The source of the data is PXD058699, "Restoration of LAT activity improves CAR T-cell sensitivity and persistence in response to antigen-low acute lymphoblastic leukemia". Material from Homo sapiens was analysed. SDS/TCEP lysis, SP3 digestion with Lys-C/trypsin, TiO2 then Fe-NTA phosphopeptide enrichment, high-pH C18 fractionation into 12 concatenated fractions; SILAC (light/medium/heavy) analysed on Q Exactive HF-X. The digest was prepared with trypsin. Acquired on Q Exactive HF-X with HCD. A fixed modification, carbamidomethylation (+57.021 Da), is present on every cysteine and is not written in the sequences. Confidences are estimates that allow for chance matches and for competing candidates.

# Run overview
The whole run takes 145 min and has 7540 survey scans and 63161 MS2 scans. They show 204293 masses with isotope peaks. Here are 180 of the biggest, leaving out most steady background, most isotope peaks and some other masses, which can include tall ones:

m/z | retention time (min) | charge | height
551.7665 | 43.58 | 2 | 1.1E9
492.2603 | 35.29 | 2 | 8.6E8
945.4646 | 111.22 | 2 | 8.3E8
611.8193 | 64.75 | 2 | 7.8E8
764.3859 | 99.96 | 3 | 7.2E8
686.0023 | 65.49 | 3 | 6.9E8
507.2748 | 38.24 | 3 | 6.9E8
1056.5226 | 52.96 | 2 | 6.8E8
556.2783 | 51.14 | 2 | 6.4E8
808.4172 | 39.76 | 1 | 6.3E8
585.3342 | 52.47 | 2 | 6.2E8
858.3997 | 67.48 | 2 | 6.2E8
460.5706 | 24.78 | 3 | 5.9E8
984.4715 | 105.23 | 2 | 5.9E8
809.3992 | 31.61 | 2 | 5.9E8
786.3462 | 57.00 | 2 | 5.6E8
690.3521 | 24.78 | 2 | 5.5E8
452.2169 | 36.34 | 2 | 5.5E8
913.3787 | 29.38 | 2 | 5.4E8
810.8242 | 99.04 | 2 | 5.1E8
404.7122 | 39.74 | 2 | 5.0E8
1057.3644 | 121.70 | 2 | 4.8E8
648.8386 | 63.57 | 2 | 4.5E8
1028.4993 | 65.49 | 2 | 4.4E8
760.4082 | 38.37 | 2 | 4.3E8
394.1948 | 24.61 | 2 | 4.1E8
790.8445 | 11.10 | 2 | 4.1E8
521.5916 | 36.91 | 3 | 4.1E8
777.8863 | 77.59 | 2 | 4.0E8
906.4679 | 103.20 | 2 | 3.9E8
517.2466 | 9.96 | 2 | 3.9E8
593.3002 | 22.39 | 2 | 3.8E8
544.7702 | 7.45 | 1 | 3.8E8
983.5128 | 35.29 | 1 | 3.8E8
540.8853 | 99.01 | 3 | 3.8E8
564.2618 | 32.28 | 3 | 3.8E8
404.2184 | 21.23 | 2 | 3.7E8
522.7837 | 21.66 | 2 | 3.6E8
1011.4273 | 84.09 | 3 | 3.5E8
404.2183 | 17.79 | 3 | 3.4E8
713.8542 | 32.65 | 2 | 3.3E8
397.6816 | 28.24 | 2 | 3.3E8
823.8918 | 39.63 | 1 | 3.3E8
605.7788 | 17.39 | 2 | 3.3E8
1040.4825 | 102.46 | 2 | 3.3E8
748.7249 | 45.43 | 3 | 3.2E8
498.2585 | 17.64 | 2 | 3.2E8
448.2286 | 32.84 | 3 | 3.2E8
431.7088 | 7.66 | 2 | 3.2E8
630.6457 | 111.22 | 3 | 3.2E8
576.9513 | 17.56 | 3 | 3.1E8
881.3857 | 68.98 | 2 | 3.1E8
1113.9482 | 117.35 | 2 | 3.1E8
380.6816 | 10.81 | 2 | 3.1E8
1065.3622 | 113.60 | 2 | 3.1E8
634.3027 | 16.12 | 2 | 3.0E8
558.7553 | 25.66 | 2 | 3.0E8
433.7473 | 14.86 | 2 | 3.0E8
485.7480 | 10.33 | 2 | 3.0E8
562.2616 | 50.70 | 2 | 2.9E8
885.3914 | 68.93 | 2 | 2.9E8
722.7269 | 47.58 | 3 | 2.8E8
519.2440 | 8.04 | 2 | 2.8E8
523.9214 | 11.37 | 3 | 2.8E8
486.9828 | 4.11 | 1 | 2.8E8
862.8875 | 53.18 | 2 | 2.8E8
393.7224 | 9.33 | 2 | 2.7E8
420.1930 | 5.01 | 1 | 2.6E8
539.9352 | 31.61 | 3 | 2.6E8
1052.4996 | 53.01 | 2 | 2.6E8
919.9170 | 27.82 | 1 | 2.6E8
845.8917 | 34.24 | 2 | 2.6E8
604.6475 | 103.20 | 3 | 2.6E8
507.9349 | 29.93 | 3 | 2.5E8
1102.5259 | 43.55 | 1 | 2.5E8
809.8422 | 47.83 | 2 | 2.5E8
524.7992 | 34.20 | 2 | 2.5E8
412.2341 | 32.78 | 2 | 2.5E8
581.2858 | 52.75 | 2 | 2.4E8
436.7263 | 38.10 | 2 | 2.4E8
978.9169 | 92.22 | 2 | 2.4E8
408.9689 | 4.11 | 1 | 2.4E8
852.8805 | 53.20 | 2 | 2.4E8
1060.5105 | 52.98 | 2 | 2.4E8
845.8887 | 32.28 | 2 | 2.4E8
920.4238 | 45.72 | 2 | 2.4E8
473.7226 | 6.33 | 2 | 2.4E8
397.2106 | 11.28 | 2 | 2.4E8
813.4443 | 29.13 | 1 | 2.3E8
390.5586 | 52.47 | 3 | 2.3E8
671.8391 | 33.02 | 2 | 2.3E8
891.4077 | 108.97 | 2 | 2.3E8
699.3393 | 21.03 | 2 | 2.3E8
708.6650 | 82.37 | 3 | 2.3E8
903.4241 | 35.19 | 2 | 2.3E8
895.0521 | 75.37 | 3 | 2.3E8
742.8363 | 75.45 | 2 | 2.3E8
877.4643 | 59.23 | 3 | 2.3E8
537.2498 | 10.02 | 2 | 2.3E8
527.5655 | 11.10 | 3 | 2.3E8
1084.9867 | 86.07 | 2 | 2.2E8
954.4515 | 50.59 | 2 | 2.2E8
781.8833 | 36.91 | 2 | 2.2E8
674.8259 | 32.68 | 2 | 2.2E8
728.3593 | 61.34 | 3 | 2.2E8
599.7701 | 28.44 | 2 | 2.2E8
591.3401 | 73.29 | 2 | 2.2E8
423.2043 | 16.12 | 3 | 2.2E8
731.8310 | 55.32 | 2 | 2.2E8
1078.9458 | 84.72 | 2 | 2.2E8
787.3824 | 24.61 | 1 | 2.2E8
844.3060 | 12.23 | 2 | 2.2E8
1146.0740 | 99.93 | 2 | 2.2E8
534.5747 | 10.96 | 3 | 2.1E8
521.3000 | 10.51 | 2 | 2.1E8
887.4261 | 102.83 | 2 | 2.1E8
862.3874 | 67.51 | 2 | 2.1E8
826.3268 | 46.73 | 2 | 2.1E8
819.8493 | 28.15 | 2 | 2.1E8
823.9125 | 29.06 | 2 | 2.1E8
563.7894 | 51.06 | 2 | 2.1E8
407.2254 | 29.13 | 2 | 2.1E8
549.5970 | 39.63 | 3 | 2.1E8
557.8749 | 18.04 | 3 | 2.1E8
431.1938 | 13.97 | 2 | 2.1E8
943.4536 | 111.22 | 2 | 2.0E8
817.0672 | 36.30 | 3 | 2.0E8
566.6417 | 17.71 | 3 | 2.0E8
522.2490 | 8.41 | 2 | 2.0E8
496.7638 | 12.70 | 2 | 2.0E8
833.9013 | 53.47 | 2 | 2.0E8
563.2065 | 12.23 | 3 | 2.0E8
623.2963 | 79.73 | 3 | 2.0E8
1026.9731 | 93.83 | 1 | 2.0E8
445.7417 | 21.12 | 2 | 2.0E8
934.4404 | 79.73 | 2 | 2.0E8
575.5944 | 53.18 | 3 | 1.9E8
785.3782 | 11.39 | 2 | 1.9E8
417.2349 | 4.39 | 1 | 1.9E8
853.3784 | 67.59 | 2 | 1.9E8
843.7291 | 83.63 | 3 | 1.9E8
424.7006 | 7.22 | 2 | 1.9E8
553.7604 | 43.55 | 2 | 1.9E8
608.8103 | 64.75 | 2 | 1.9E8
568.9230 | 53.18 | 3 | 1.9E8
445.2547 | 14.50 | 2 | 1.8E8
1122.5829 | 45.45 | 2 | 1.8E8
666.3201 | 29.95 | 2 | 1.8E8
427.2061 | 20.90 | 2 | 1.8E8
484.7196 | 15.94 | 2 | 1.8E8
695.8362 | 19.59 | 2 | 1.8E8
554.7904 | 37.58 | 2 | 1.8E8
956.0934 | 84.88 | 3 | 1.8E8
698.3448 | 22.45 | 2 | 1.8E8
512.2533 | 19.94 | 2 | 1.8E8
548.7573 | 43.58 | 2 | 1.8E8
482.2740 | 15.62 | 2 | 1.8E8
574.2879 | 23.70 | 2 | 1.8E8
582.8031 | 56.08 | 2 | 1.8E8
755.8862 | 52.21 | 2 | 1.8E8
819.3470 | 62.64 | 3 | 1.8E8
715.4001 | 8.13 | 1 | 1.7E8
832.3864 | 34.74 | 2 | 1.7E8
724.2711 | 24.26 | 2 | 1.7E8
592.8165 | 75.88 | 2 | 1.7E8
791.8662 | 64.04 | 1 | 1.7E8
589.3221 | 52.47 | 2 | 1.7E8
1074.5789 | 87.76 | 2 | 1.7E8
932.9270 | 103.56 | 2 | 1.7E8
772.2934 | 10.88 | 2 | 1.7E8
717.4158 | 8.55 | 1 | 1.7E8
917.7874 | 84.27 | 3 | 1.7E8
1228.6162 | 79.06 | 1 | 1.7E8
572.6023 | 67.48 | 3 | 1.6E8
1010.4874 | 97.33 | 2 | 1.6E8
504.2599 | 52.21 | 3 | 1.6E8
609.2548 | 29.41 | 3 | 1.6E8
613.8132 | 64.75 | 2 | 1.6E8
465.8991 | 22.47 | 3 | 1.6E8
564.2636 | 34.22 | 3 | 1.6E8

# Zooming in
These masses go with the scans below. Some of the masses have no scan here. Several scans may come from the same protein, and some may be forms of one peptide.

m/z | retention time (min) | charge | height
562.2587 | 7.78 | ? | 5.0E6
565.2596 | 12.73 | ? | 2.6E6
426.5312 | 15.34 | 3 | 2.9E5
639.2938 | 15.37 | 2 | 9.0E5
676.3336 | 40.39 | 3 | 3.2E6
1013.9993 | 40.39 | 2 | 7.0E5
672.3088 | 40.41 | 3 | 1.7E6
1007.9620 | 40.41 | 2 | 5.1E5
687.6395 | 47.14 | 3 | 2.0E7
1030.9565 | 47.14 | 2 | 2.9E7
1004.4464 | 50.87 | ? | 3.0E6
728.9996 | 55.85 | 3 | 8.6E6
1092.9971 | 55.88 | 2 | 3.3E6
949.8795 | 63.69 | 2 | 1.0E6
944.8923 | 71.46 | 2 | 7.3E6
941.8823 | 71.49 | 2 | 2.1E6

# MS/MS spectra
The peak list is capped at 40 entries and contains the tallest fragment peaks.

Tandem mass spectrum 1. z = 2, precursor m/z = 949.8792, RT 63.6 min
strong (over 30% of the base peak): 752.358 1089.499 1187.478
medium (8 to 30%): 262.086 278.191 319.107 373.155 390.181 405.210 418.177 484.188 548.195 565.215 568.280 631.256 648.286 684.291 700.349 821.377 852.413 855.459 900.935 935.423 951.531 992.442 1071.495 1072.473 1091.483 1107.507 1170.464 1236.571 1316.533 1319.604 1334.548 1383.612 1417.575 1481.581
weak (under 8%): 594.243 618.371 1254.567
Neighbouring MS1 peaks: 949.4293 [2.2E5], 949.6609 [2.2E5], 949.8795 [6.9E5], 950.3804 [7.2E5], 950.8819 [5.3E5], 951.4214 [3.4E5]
What each peak is: 405.210 -> y3 +TER; 568.280 -> y4 +Y; 752.358 -> y6 +PS; 1187.478 -> y10; 594.243 -> y10 2+; 1334.548 -> y11 +F; 1481.581 -> y12 +M[Oxidation]; 262.086 -> b2 +M[Oxidation]N; 319.107 -> b3 +G; 418.177 -> b4 +V; 565.215 -> b5 +M[Oxidation]; 821.377 -> y7-H3PO4; 935.423 -> y8-H3PO4; 992.442 -> y9-H3PO4; 1089.499 -> y10-H3PO4; 1236.571 -> y11-H3PO4; 1316.533 -> y11-H2O; 1383.612 -> y12-H3PO4; 1417.575 -> y12-CH4SO; 648.286 -> b6-CH4SO; 390.181 -> a4
Hits:
1. M[Oxidation]NGVM[Oxidation]FPGNS[Phospho]PSYTER | 99%
Protein: Serine/threonine-protein phosphatase 4 regulatory subunit 2 (PPP4R2, Q9NY27)

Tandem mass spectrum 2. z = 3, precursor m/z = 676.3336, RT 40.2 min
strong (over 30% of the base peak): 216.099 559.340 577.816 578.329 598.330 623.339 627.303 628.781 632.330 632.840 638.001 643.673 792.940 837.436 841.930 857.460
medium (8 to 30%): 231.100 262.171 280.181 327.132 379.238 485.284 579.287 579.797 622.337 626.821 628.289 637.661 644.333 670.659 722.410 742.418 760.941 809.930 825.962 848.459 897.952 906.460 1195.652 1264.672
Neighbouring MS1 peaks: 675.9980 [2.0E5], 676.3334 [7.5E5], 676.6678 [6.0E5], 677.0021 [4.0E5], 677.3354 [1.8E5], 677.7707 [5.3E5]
What each peak is: 280.181 -> y2 +EK[Label:2H(4)]; 623.339 -> y5 +PM[Oxidation]V; 722.410 -> y6 +V; 837.436 -> y7 +D; 485.284 -> y8 2+ +K[Label:2H(4)]; 1195.652 -> y10 +PE; 598.330 -> y10 2+; 841.930 -> y14 2+; 216.099 -> b2 +NT; 262.171 -> y2-H2O; 559.340 -> y5-CH4SO; 1264.672 -> y11-H3PO4; 632.840 -> y11-H3PO4 2+; 742.418 -> y13-H3PO4 2+; 792.940 -> y14-H3PO4 2+; 809.930 -> y14-CH4SO 2+; 857.460 -> y15-H3PO4 2+; 327.132 -> b3-H2O; 643.673 -> precursor-H3PO4 3+; 670.659 -> precursor-NH3 3+; 231.100 -> internal TE
Hits:
1. NTETSK[Label:2H(4)]S[Phospho]PEK[Label:2H(4)]DVPM[Oxidation]VEK[Label:2H(4)] | 98%
Protein: Isoform 2 of AP-3 complex subunit delta-1 (AP3D1, O14617-2) (or a close relative)

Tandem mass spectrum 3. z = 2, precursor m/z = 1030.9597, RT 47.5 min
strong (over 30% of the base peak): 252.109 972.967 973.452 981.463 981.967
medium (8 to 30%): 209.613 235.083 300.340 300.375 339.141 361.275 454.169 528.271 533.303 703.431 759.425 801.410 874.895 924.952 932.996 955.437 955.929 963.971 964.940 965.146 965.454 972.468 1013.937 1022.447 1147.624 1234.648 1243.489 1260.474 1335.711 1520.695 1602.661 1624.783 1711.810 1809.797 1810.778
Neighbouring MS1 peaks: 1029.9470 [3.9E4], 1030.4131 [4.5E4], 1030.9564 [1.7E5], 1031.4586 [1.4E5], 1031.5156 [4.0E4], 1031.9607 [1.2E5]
What each peak is: 361.275 -> y3 +PLK[Label:2H(4)]; 528.271 -> y4 +S[Phospho]; 801.410 -> y7 +SSV; 1520.695 -> y14; 1809.797 -> y17 +SDS; 252.109 -> b2 +NH; 339.141 -> b3 +S; 454.169 -> b4 +D; 703.431 -> y7-H3PO4; 1147.624 -> y11-H3PO4; 1234.648 -> y12-H3PO4; 1624.783 -> y16-H3PO4; 1711.810 -> y17-H3PO4; 235.083 -> b2-NH3; 1602.661 -> b16-H3PO4; 981.967 -> precursor-H3PO4 2+; 1022.447 -> precursor-NH3 2+
Hits:
1. NHSDSSTSESEVSSVS[Phospho]PLK[Label:2H(4)] | 98%
Protein: Serine/threonine-protein phosphatase 4 regulatory subunit 2 (PPP4R2, Q9NY27)

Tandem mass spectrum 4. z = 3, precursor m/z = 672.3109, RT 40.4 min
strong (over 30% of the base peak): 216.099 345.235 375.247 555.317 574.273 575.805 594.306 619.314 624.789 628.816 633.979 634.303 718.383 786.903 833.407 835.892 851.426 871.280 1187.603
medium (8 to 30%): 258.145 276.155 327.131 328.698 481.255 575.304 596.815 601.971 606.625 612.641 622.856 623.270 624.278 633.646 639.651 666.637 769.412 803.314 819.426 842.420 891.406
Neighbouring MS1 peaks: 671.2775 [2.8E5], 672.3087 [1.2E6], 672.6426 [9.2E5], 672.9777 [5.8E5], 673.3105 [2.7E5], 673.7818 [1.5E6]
What each peak is: 276.155 -> y2 +EK; 619.314 -> y5 +PM[Oxidation]V; 718.383 -> y6 +V; 833.407 -> y7 +D; 481.255 -> y8 2+ +K; 1187.603 -> y10 +PE; 594.306 -> y10 2+; 835.892 -> y14 2+; 216.099 -> b2 +NT; 258.145 -> y2-H2O; 555.317 -> y5-CH4SO; 769.412 -> y7-CH4SO; 628.816 -> y11-H3PO4 2+; 786.903 -> y14-H3PO4 2+; 851.426 -> y15-H3PO4 2+; 891.406 -> y15-H2O 2+; 327.131 -> b3-H2O; 639.651 -> precursor-H3PO4 3+; 666.637 -> precursor-NH3 3+
Hits:
1. NTETSKS[Phospho]PEKDVPM[Oxidation]VEK | 95%
Protein: Isoform 2 of AP-3 complex subunit delta-1 (AP3D1, O14617-2) (or a close relative)

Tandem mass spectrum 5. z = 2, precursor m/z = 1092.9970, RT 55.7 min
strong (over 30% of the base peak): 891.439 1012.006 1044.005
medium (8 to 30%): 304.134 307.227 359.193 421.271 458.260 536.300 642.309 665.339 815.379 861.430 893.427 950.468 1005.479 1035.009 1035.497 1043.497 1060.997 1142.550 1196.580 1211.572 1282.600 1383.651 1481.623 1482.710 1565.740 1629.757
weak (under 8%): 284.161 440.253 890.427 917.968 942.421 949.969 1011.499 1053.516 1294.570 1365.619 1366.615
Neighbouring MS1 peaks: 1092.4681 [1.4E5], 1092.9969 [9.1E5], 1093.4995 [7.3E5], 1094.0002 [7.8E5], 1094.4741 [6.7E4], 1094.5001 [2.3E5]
What each peak is: 307.227 -> y3 +GVK[Label:2H(4)]; 421.271 -> y4 +N; 536.300 -> y5 +D; 665.339 -> y6 +E; 891.439 -> y8 +PE; 1005.479 -> y9 +N; 1142.550 -> y10 +H; 1481.623 -> y13 +TAS[Phospho]; 942.421 -> y17 2+; 359.193 -> b4; 458.260 -> b5 +V; 1294.570 -> b12; 1211.572 -> y11-H3PO4; 1282.600 -> y12-H3PO4; 1383.651 -> y13-H3PO4; 1482.710 -> y14-H3PO4; 1629.757 -> y15-H3PO4; 815.379 -> y15-H3PO4 2+; 893.427 -> y17-H3PO4 2+; 949.969 -> y18-H3PO4 2+; 284.161 -> b3-H2O; 440.253 -> b5-H2O; 1196.580 -> b12-H3PO4; 1044.005 -> precursor-H3PO4 2+; 1060.997 -> precursor-CH4SO 2+; 304.134 -> internal GVM[Oxidation]; 950.468 -> y18-H3PO4 2+ isotope
Hits:
1. STIGVM[Oxidation]VTAS[Phospho]HNPEEDNGVK[Label:2H(4)] | 95%
Protein: Phosphoacetylglucosamine mutase (PGM3, O95394)

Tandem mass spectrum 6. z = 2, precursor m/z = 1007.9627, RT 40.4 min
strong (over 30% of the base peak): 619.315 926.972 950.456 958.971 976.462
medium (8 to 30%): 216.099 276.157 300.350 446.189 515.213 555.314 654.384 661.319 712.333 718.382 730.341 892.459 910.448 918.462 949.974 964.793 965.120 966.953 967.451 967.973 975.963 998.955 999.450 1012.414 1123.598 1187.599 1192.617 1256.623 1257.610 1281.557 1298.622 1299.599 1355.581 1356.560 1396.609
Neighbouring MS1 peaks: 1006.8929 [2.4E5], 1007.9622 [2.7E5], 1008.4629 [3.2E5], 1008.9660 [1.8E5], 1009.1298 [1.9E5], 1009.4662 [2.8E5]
Same neutral mass as scan 4, in a different charge state and at about the same time. The peaks in common include that scan's b2, y2, y5, y6 and y10.
What each peak is: 276.157 -> y2 +EK; 619.315 -> y5 +PM[Oxidation]V; 718.382 -> y6 +V; 1187.599 -> y10; 216.099 -> b2 +NT; 446.189 -> b4 +ET; 661.319 -> b6 +SK; 1396.609 -> b12; 555.314 -> y5-CH4SO; 654.384 -> y6-CH4SO; 1123.598 -> y10-CH4SO; 1256.623 -> y11-H3PO4; 515.213 -> b5-H2O; 730.341 -> b7-H3PO4; 1298.622 -> b12-H3PO4; 958.971 -> precursor-H3PO4 2+; 975.963 -> precursor-CH4SO 2+; 998.955 -> precursor-H2O 2+; 999.450 -> precursor-NH3 2+; 976.462 -> precursor-CH4SO 2+ isotope
Hits:
1. NTETSKS[Phospho]PEKDVPM[Oxidation]VEK | 85%
2. none of these | 15%
Protein: Isoform 2 of AP-3 complex subunit delta-1 (AP3D1, O14617-2) (or a close relative)

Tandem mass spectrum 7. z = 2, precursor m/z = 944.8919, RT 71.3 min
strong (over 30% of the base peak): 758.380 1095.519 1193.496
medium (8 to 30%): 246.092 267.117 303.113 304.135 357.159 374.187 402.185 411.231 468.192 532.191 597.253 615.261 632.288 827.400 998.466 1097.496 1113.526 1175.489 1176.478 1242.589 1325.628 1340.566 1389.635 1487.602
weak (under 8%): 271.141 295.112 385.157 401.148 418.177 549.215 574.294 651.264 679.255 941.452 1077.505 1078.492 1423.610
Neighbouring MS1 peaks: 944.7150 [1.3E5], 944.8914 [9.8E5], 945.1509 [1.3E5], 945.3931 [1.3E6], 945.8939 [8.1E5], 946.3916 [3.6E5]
What each peak is: 411.231 -> y3 +TER[Label:13C(6)]; 574.294 -> y4 +Y; 758.380 -> y6 +PS; 1193.496 -> y10; 597.253 -> y10 2+; 1340.566 -> y11 +F; 1487.602 -> y12 +M[Oxidation]; 246.092 -> b2 +MN; 303.113 -> b3 +G; 402.185 -> b4 +V; 549.215 -> b5 +M[Oxidation]; 827.400 -> y7-H3PO4; 941.452 -> y8-H3PO4; 998.466 -> y9-H3PO4; 1095.519 -> y10-H3PO4; 1175.489 -> y10-H2O; 1176.478 -> y10-NH3; 1242.589 -> y11-H3PO4; 1389.635 -> y12-H3PO4; 1423.610 -> y12-CH4SO; 385.157 -> b4-NH3; 532.191 -> b5-NH3; 632.288 -> b6-CH4SO; 679.255 -> b6-NH3; 374.187 -> a4; 267.117 -> internal M[Oxidation]F-CO; 271.141 -> internal NGV; 295.112 -> internal M[Oxidation]F; 304.135 -> internal GVM[Oxidation]; 418.177 -> internal NGVM[Oxidation]
Hits:
1. MNGVM[Oxidation]FPGNS[Phospho]PSYTER[Label:13C(6)] | 99%
Protein: Serine/threonine-protein phosphatase 4 regulatory subunit 2 (PPP4R2, Q9NY27)

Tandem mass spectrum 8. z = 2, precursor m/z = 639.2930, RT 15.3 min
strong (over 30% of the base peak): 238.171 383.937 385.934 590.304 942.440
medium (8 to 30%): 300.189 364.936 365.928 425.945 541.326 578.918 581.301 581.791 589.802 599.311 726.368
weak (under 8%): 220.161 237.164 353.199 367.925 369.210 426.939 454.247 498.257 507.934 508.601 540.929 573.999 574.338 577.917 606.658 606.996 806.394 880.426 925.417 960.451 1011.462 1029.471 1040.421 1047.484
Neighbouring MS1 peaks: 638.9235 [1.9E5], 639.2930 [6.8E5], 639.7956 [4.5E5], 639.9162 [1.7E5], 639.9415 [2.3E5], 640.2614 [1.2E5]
What each peak is: 238.171 -> y2 +SK[Label:2H(4)]; 353.199 -> y3 +D; 454.247 -> y4 +T; 300.189 -> b2 +R[Label:13C(6)]H; 1040.421 -> b8; 220.161 -> y2-H2O; 880.426 -> y8-H3PO4; 369.210 -> b3-H3PO4; 498.257 -> b4-H3PO4; 726.368 -> b6-H3PO4; 942.440 -> b8-H3PO4; 1029.471 -> b9-H3PO4; 590.304 -> precursor-H3PO4 2+
Hits:
1. R[Label:13C(6)]HS[Phospho]EVETDSK[Label:2H(4)] | 99%
Protein: Cell growth-regulating nucleolar protein (LYAR, Q9NX58)

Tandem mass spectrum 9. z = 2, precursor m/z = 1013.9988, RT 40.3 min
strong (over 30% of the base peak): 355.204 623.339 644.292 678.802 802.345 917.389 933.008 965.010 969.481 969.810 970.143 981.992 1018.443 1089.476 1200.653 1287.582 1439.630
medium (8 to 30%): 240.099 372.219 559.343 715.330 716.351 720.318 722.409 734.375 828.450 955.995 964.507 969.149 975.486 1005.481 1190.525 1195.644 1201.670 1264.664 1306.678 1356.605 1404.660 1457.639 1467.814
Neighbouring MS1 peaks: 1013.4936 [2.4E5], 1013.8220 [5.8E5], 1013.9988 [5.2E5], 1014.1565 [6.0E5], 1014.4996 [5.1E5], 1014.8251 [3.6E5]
The same neutral mass as scan 2, at another charge and at about the same time. Shared peaks include scan 2's y5, y6 and y10.
What each peak is: 623.339 -> y5; 722.409 -> y6 +V; 1195.644 -> y10; 1404.660 -> b12; 559.343 -> y5-CH4SO; 1264.664 -> y11-H3PO4; 734.375 -> b7-H3PO4; 1287.582 -> b11-H2O; 644.292 -> b11-H2O 2+; 1306.678 -> b12-H3PO4; 965.010 -> precursor-H3PO4 2+; 981.992 -> precursor-CH4SO 2+; 1005.481 -> precursor-NH3 2+
Hits:
1. NTETSK[Label:2H(4)]S[Phospho]PEK[Label:2H(4)]DVPM[Oxidation]VEK[Label:2H(4)] | 60%
2. none of these | 40%
Protein: Isoform 2 of AP-3 complex subunit delta-1 (AP3D1, O14617-2) (or a close relative), if the peptide is right

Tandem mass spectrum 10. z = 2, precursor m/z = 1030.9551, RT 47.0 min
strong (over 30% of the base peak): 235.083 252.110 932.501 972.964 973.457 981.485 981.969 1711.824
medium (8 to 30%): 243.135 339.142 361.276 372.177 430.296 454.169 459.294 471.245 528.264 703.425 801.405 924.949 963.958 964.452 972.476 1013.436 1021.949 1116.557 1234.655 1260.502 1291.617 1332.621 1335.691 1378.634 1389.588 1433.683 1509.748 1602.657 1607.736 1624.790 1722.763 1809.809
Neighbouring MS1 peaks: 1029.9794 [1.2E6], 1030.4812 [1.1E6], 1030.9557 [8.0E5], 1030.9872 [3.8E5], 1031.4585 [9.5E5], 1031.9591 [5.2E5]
The same precursor as scan 3 and at about the same time. Shared peaks include that scan's b2, b3, b4, y3, y7 and y17.
What each peak is: 361.276 -> y3 +PLK[Label:2H(4)]; 801.405 -> y7; 1116.557 -> y10 +SEV; 1332.621 -> y12 +SE; 1433.683 -> y13 +T; 1607.736 -> y15 +SS; 1722.763 -> y16 +D; 1809.809 -> y17 +S; 252.110 -> b2 +NH; 339.142 -> b3 +S; 454.169 -> b4 +D; 1260.502 -> b12; 430.296 -> y4-H3PO4; 703.425 -> y7-H3PO4; 1234.655 -> y12-H3PO4; 1335.691 -> y13-H3PO4; 1509.748 -> y15-H3PO4; 1624.790 -> y16-H3PO4; 1711.824 -> y17-H3PO4; 924.949 -> y18-H3PO4 2+; 235.083 -> b2-NH3; 1602.657 -> b16-H3PO4; 981.969 -> precursor-H3PO4 2+; 1021.949 -> precursor-H2O 2+
Hits:
1. NHSDSSTSESEVSSVS[Phospho]PLK[Label:2H(4)] | 98%
Protein: Serine/threonine-protein phosphatase 4 regulatory subunit 2 (PPP4R2, Q9NY27)

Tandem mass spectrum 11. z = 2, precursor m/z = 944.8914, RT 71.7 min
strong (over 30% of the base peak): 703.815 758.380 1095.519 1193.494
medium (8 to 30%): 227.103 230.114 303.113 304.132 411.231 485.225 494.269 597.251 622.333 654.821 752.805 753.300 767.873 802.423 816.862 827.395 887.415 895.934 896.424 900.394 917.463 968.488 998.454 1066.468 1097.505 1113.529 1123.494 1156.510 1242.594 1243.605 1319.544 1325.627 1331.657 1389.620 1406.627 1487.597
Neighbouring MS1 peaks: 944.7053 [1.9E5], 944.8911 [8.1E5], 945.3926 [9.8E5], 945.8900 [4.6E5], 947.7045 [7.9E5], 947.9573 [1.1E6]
The same precursor as scan 7 and at about the same time. The peaks in common include scan 7's b3, y3, y6, y10, y10 2+ and y12.
What each peak is: 411.231 -> y3 +TER[Label:13C(6)]; 758.380 -> y6 +PSY; 1193.494 -> y10; 597.251 -> y10 2+; 1487.597 -> y12 +M[Oxidation]F; 303.113 -> b3 +MNG; 827.395 -> y7-H3PO4; 1095.519 -> y10-H3PO4; 1242.594 -> y11-H3PO4; 1389.620 -> y12-H3PO4; 304.132 -> internal GVM[Oxidation]; 1243.605 -> y11-H3PO4 isotope
Hits:
1. MNGVM[Oxidation]FPGNS[Phospho]PSYTER[Label:13C(6)] | 99%
Protein: Serine/threonine-protein phosphatase 4 regulatory subunit 2 (PPP4R2, Q9NY27)

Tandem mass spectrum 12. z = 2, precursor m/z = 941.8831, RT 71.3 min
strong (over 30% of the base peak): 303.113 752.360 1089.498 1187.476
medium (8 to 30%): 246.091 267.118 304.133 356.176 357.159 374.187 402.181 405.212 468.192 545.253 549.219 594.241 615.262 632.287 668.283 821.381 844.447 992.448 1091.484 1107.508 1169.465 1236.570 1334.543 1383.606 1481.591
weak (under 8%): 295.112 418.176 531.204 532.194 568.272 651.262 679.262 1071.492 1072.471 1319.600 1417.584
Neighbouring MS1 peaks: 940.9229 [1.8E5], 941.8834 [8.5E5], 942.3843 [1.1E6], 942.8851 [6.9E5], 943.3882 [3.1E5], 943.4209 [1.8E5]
Against scan 1, this peptide measures about 15.99 Da lighter. Recurring here: that scan's y3, y4, y6, y10, y10 2+, y11 and y12. Shifted by that mass: scan 1's b2 to 246.091, b3 to 303.113, b4 to 402.181, b5 to 549.219.
What each peak is: 405.212 -> y3 +TER; 568.272 -> y4 +Y; 752.360 -> y6 +PS; 1187.476 -> y10; 594.241 -> y10 2+; 1334.543 -> y11 +F; 1481.591 -> y12 +M[Oxidation]; 246.091 -> b2 +MN; 303.113 -> b3 +G; 402.181 -> b4 +V; 549.219 -> b5 +M[Oxidation]; 821.381 -> y7-H3PO4; 992.448 -> y9-H3PO4; 1089.498 -> y10-H3PO4; 1169.465 -> y10-H2O; 545.253 -> y10-H3PO4 2+; 1236.570 -> y11-H3PO4; 1383.606 -> y12-H3PO4; 1417.584 -> y12-CH4SO; 531.204 -> b5-H2O; 532.194 -> b5-NH3; 632.287 -> b6-CH4SO; 679.262 -> b6-NH3; 374.187 -> a4; 267.118 -> internal M[Oxidation]F-CO; 295.112 -> internal M[Oxidation]F; 304.133 -> internal GVM[Oxidation]; 418.176 -> internal NGVM[Oxidation]
Hits:
1. MNGVM[Oxidation]FPGNS[Phospho]PSYTER | 99%
Protein: Serine/threonine-protein phosphatase 4 regulatory subunit 2 (PPP4R2, Q9NY27)

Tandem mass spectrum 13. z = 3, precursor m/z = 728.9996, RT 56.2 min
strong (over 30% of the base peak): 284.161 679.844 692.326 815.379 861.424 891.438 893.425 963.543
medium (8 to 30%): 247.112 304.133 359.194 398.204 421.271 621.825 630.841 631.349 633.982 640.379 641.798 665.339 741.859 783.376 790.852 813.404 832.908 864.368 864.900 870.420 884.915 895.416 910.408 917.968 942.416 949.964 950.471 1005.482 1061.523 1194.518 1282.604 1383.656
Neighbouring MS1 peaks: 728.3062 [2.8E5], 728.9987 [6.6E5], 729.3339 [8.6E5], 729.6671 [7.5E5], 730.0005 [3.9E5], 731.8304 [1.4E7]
Same neutral mass as scan 5, at another charge. The peaks in common include scan 5's b4, y4, y6, y8, y9 and y17 2+.
What each peak is: 421.271 -> y4; 665.339 -> y6 +ED; 891.438 -> y8 +PE; 1005.482 -> y9 +N; 790.852 -> y14 2+; 864.368 -> y15 2+ +M[Oxidation]; 942.416 -> y17 2+ +GV; 359.194 -> b4; 1282.604 -> y12-H3PO4; 641.798 -> y12-H3PO4 2+; 1383.656 -> y13-H3PO4; 692.326 -> y13-H3PO4 2+; 741.859 -> y14-H3PO4 2+; 815.379 -> y15-H3PO4 2+; 893.425 -> y17-H3PO4 2+; 910.408 -> y17-CH4SO 2+; 949.964 -> y18-H3PO4 2+; 284.161 -> b3-H2O; 247.112 -> internal VM[Oxidation]; 304.133 -> internal GVM[Oxidation]; 950.471 -> y18-H3PO4 2+ isotope
Hits:
1. STIGVM[Oxidation]VTAS[Phospho]HNPEEDNGVK[Label:2H(4)] | 90%
2. STIGVM[Oxidation]VT[Phospho]ASHNPEEDNGVK[Label:2H(4)] | 5%
The site of the modification is ambiguous.
Protein: Phosphoacetylglucosamine mutase (PGM3, O95394)

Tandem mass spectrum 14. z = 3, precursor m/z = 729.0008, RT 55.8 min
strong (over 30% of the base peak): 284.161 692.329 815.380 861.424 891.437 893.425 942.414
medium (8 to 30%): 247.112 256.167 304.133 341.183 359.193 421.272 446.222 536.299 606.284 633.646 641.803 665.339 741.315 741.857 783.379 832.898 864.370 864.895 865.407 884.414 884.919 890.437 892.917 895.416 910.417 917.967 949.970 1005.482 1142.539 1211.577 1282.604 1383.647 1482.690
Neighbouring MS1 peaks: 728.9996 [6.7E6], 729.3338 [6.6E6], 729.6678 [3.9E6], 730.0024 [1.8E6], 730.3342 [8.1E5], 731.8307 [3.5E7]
Same neutral mass as scan 5, at another charge and at about the same time. The peaks in common include scan 5's b4, y4, y5, y6, y8, y9, y10 and y17 2+.
What each peak is: 421.272 -> y4; 536.299 -> y5 +D; 665.339 -> y6 +E; 891.437 -> y8 +PE; 446.222 -> y8 2+; 1005.482 -> y9 +N; 1142.539 -> y10 +H; 741.315 -> y13 2+ +TAS[Phospho]; 864.370 -> y15 2+ +M[Oxidation]V; 942.414 -> y17 2+ +GV; 359.193 -> b4; 606.284 -> y11-H3PO4 2+; 1282.604 -> y12-H3PO4; 641.803 -> y12-H3PO4 2+; 1383.647 -> y13-H3PO4; 692.329 -> y13-H3PO4 2+; 741.857 -> y14-H3PO4 2+; 815.380 -> y15-H3PO4 2+; 893.425 -> y17-H3PO4 2+; 910.417 -> y17-CH4SO 2+; 949.970 -> y18-H3PO4 2+; 284.161 -> b3-H2O; 341.183 -> b4-H2O; 247.112 -> internal VM[Oxidation]; 304.133 -> internal GVM[Oxidation]
Hits:
1. STIGVM[Oxidation]VTAS[Phospho]HNPEEDNGVK[Label:2H(4)] | 99%
Protein: Phosphoacetylglucosamine mutase (PGM3, O95394)

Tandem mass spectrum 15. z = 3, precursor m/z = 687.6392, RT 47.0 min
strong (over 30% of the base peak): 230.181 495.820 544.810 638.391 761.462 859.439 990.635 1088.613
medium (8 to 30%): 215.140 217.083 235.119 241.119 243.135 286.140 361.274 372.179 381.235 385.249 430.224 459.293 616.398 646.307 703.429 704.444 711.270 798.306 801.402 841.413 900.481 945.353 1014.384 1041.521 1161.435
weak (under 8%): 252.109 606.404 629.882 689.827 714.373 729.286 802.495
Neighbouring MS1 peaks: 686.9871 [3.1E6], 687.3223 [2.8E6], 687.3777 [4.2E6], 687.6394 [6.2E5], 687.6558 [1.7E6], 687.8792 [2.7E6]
The same neutral mass as scan 10, at another charge and at about the same time. The peaks in common include scan 10's b2, y3 and y7.
What each peak is: 361.274 -> y3 +PLK[Label:2H(4)]; 714.373 -> y6 +SVS[Phospho]; 801.402 -> y7 +S; 900.481 -> y8 +V; 252.109 -> b2 +NH; 729.286 -> b7; 945.353 -> b9 +SE; 1161.435 -> b11 +SE; 616.398 -> y6-H3PO4; 703.429 -> y7-H3PO4; 802.495 -> y8-H3PO4; 711.270 -> b7-H2O; 798.306 -> b8-H2O; 1014.384 -> b10-H2O
Hits:
1. NHSDSSTSESEVSSVS[Phospho]PLK[Label:2H(4)] | 80%
2. NHSDSSTSESEVSS[Phospho]VSPLK[Label:2H(4)] | 10%
The site of the modification is ambiguous.
Protein: Serine/threonine-protein phosphatase 4 regulatory subunit 2 (PPP4R2, Q9NY27)

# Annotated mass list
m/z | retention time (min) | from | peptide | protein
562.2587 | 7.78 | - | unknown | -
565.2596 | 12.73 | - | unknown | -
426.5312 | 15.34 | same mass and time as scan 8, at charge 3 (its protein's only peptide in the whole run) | R[Label:13C(6)]HS[Phospho]EVETDSK[Label:2H(4)] | LYAR (rests on one peptide)
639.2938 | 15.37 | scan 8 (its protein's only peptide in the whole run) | R[Label:13C(6)]HS[Phospho]EVETDSK[Label:2H(4)] | LYAR (rests on one peptide)
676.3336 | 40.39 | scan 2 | NTETSK[Label:2H(4)]S[Phospho]PEK[Label:2H(4)]DVPM[Oxidation]VEK[Label:2H(4)] | AP3D1 (or a close relative)
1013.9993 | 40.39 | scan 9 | NTETSK[Label:2H(4)]S[Phospho]PEK[Label:2H(4)]DVPM[Oxidation]VEK[Label:2H(4)] (uncertain) | AP3D1 (or a close relative), if the peptide is right
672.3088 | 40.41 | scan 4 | NTETSKS[Phospho]PEKDVPM[Oxidation]VEK | AP3D1 (or a close relative)
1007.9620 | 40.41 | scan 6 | NTETSKS[Phospho]PEKDVPM[Oxidation]VEK | AP3D1 (or a close relative)
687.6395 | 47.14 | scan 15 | NHSDSSTSESEVSSVS[Phospho]PLK[Label:2H(4)] (site uncertain) | PPP4R2
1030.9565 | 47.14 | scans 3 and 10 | NHSDSSTSESEVSSVS[Phospho]PLK[Label:2H(4)] | PPP4R2
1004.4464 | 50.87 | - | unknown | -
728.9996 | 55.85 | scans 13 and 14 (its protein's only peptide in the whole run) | STIGVM[Oxidation]VTAS[Phospho]HNPEEDNGVK[Label:2H(4)] | PGM3 (rests on one peptide)
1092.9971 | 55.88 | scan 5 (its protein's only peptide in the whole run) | STIGVM[Oxidation]VTAS[Phospho]HNPEEDNGVK[Label:2H(4)] | PGM3 (rests on one peptide)
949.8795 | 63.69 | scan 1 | M[Oxidation]NGVM[Oxidation]FPGNS[Phospho]PSYTER | PPP4R2
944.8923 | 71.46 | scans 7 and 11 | MNGVM[Oxidation]FPGNS[Phospho]PSYTER[Label:13C(6)] | PPP4R2
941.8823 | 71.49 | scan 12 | MNGVM[Oxidation]FPGNS[Phospho]PSYTER | PPP4R2

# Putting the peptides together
- Scans 1, 3, 7, 10, 11, 12 and 15: 2 peptides of Serine/threonine-protein phosphatase 4 regulatory subunit 2 (PPP4R2, Q9NY27). These scans cover residues 150-165 and 211-229 of its 417 residues.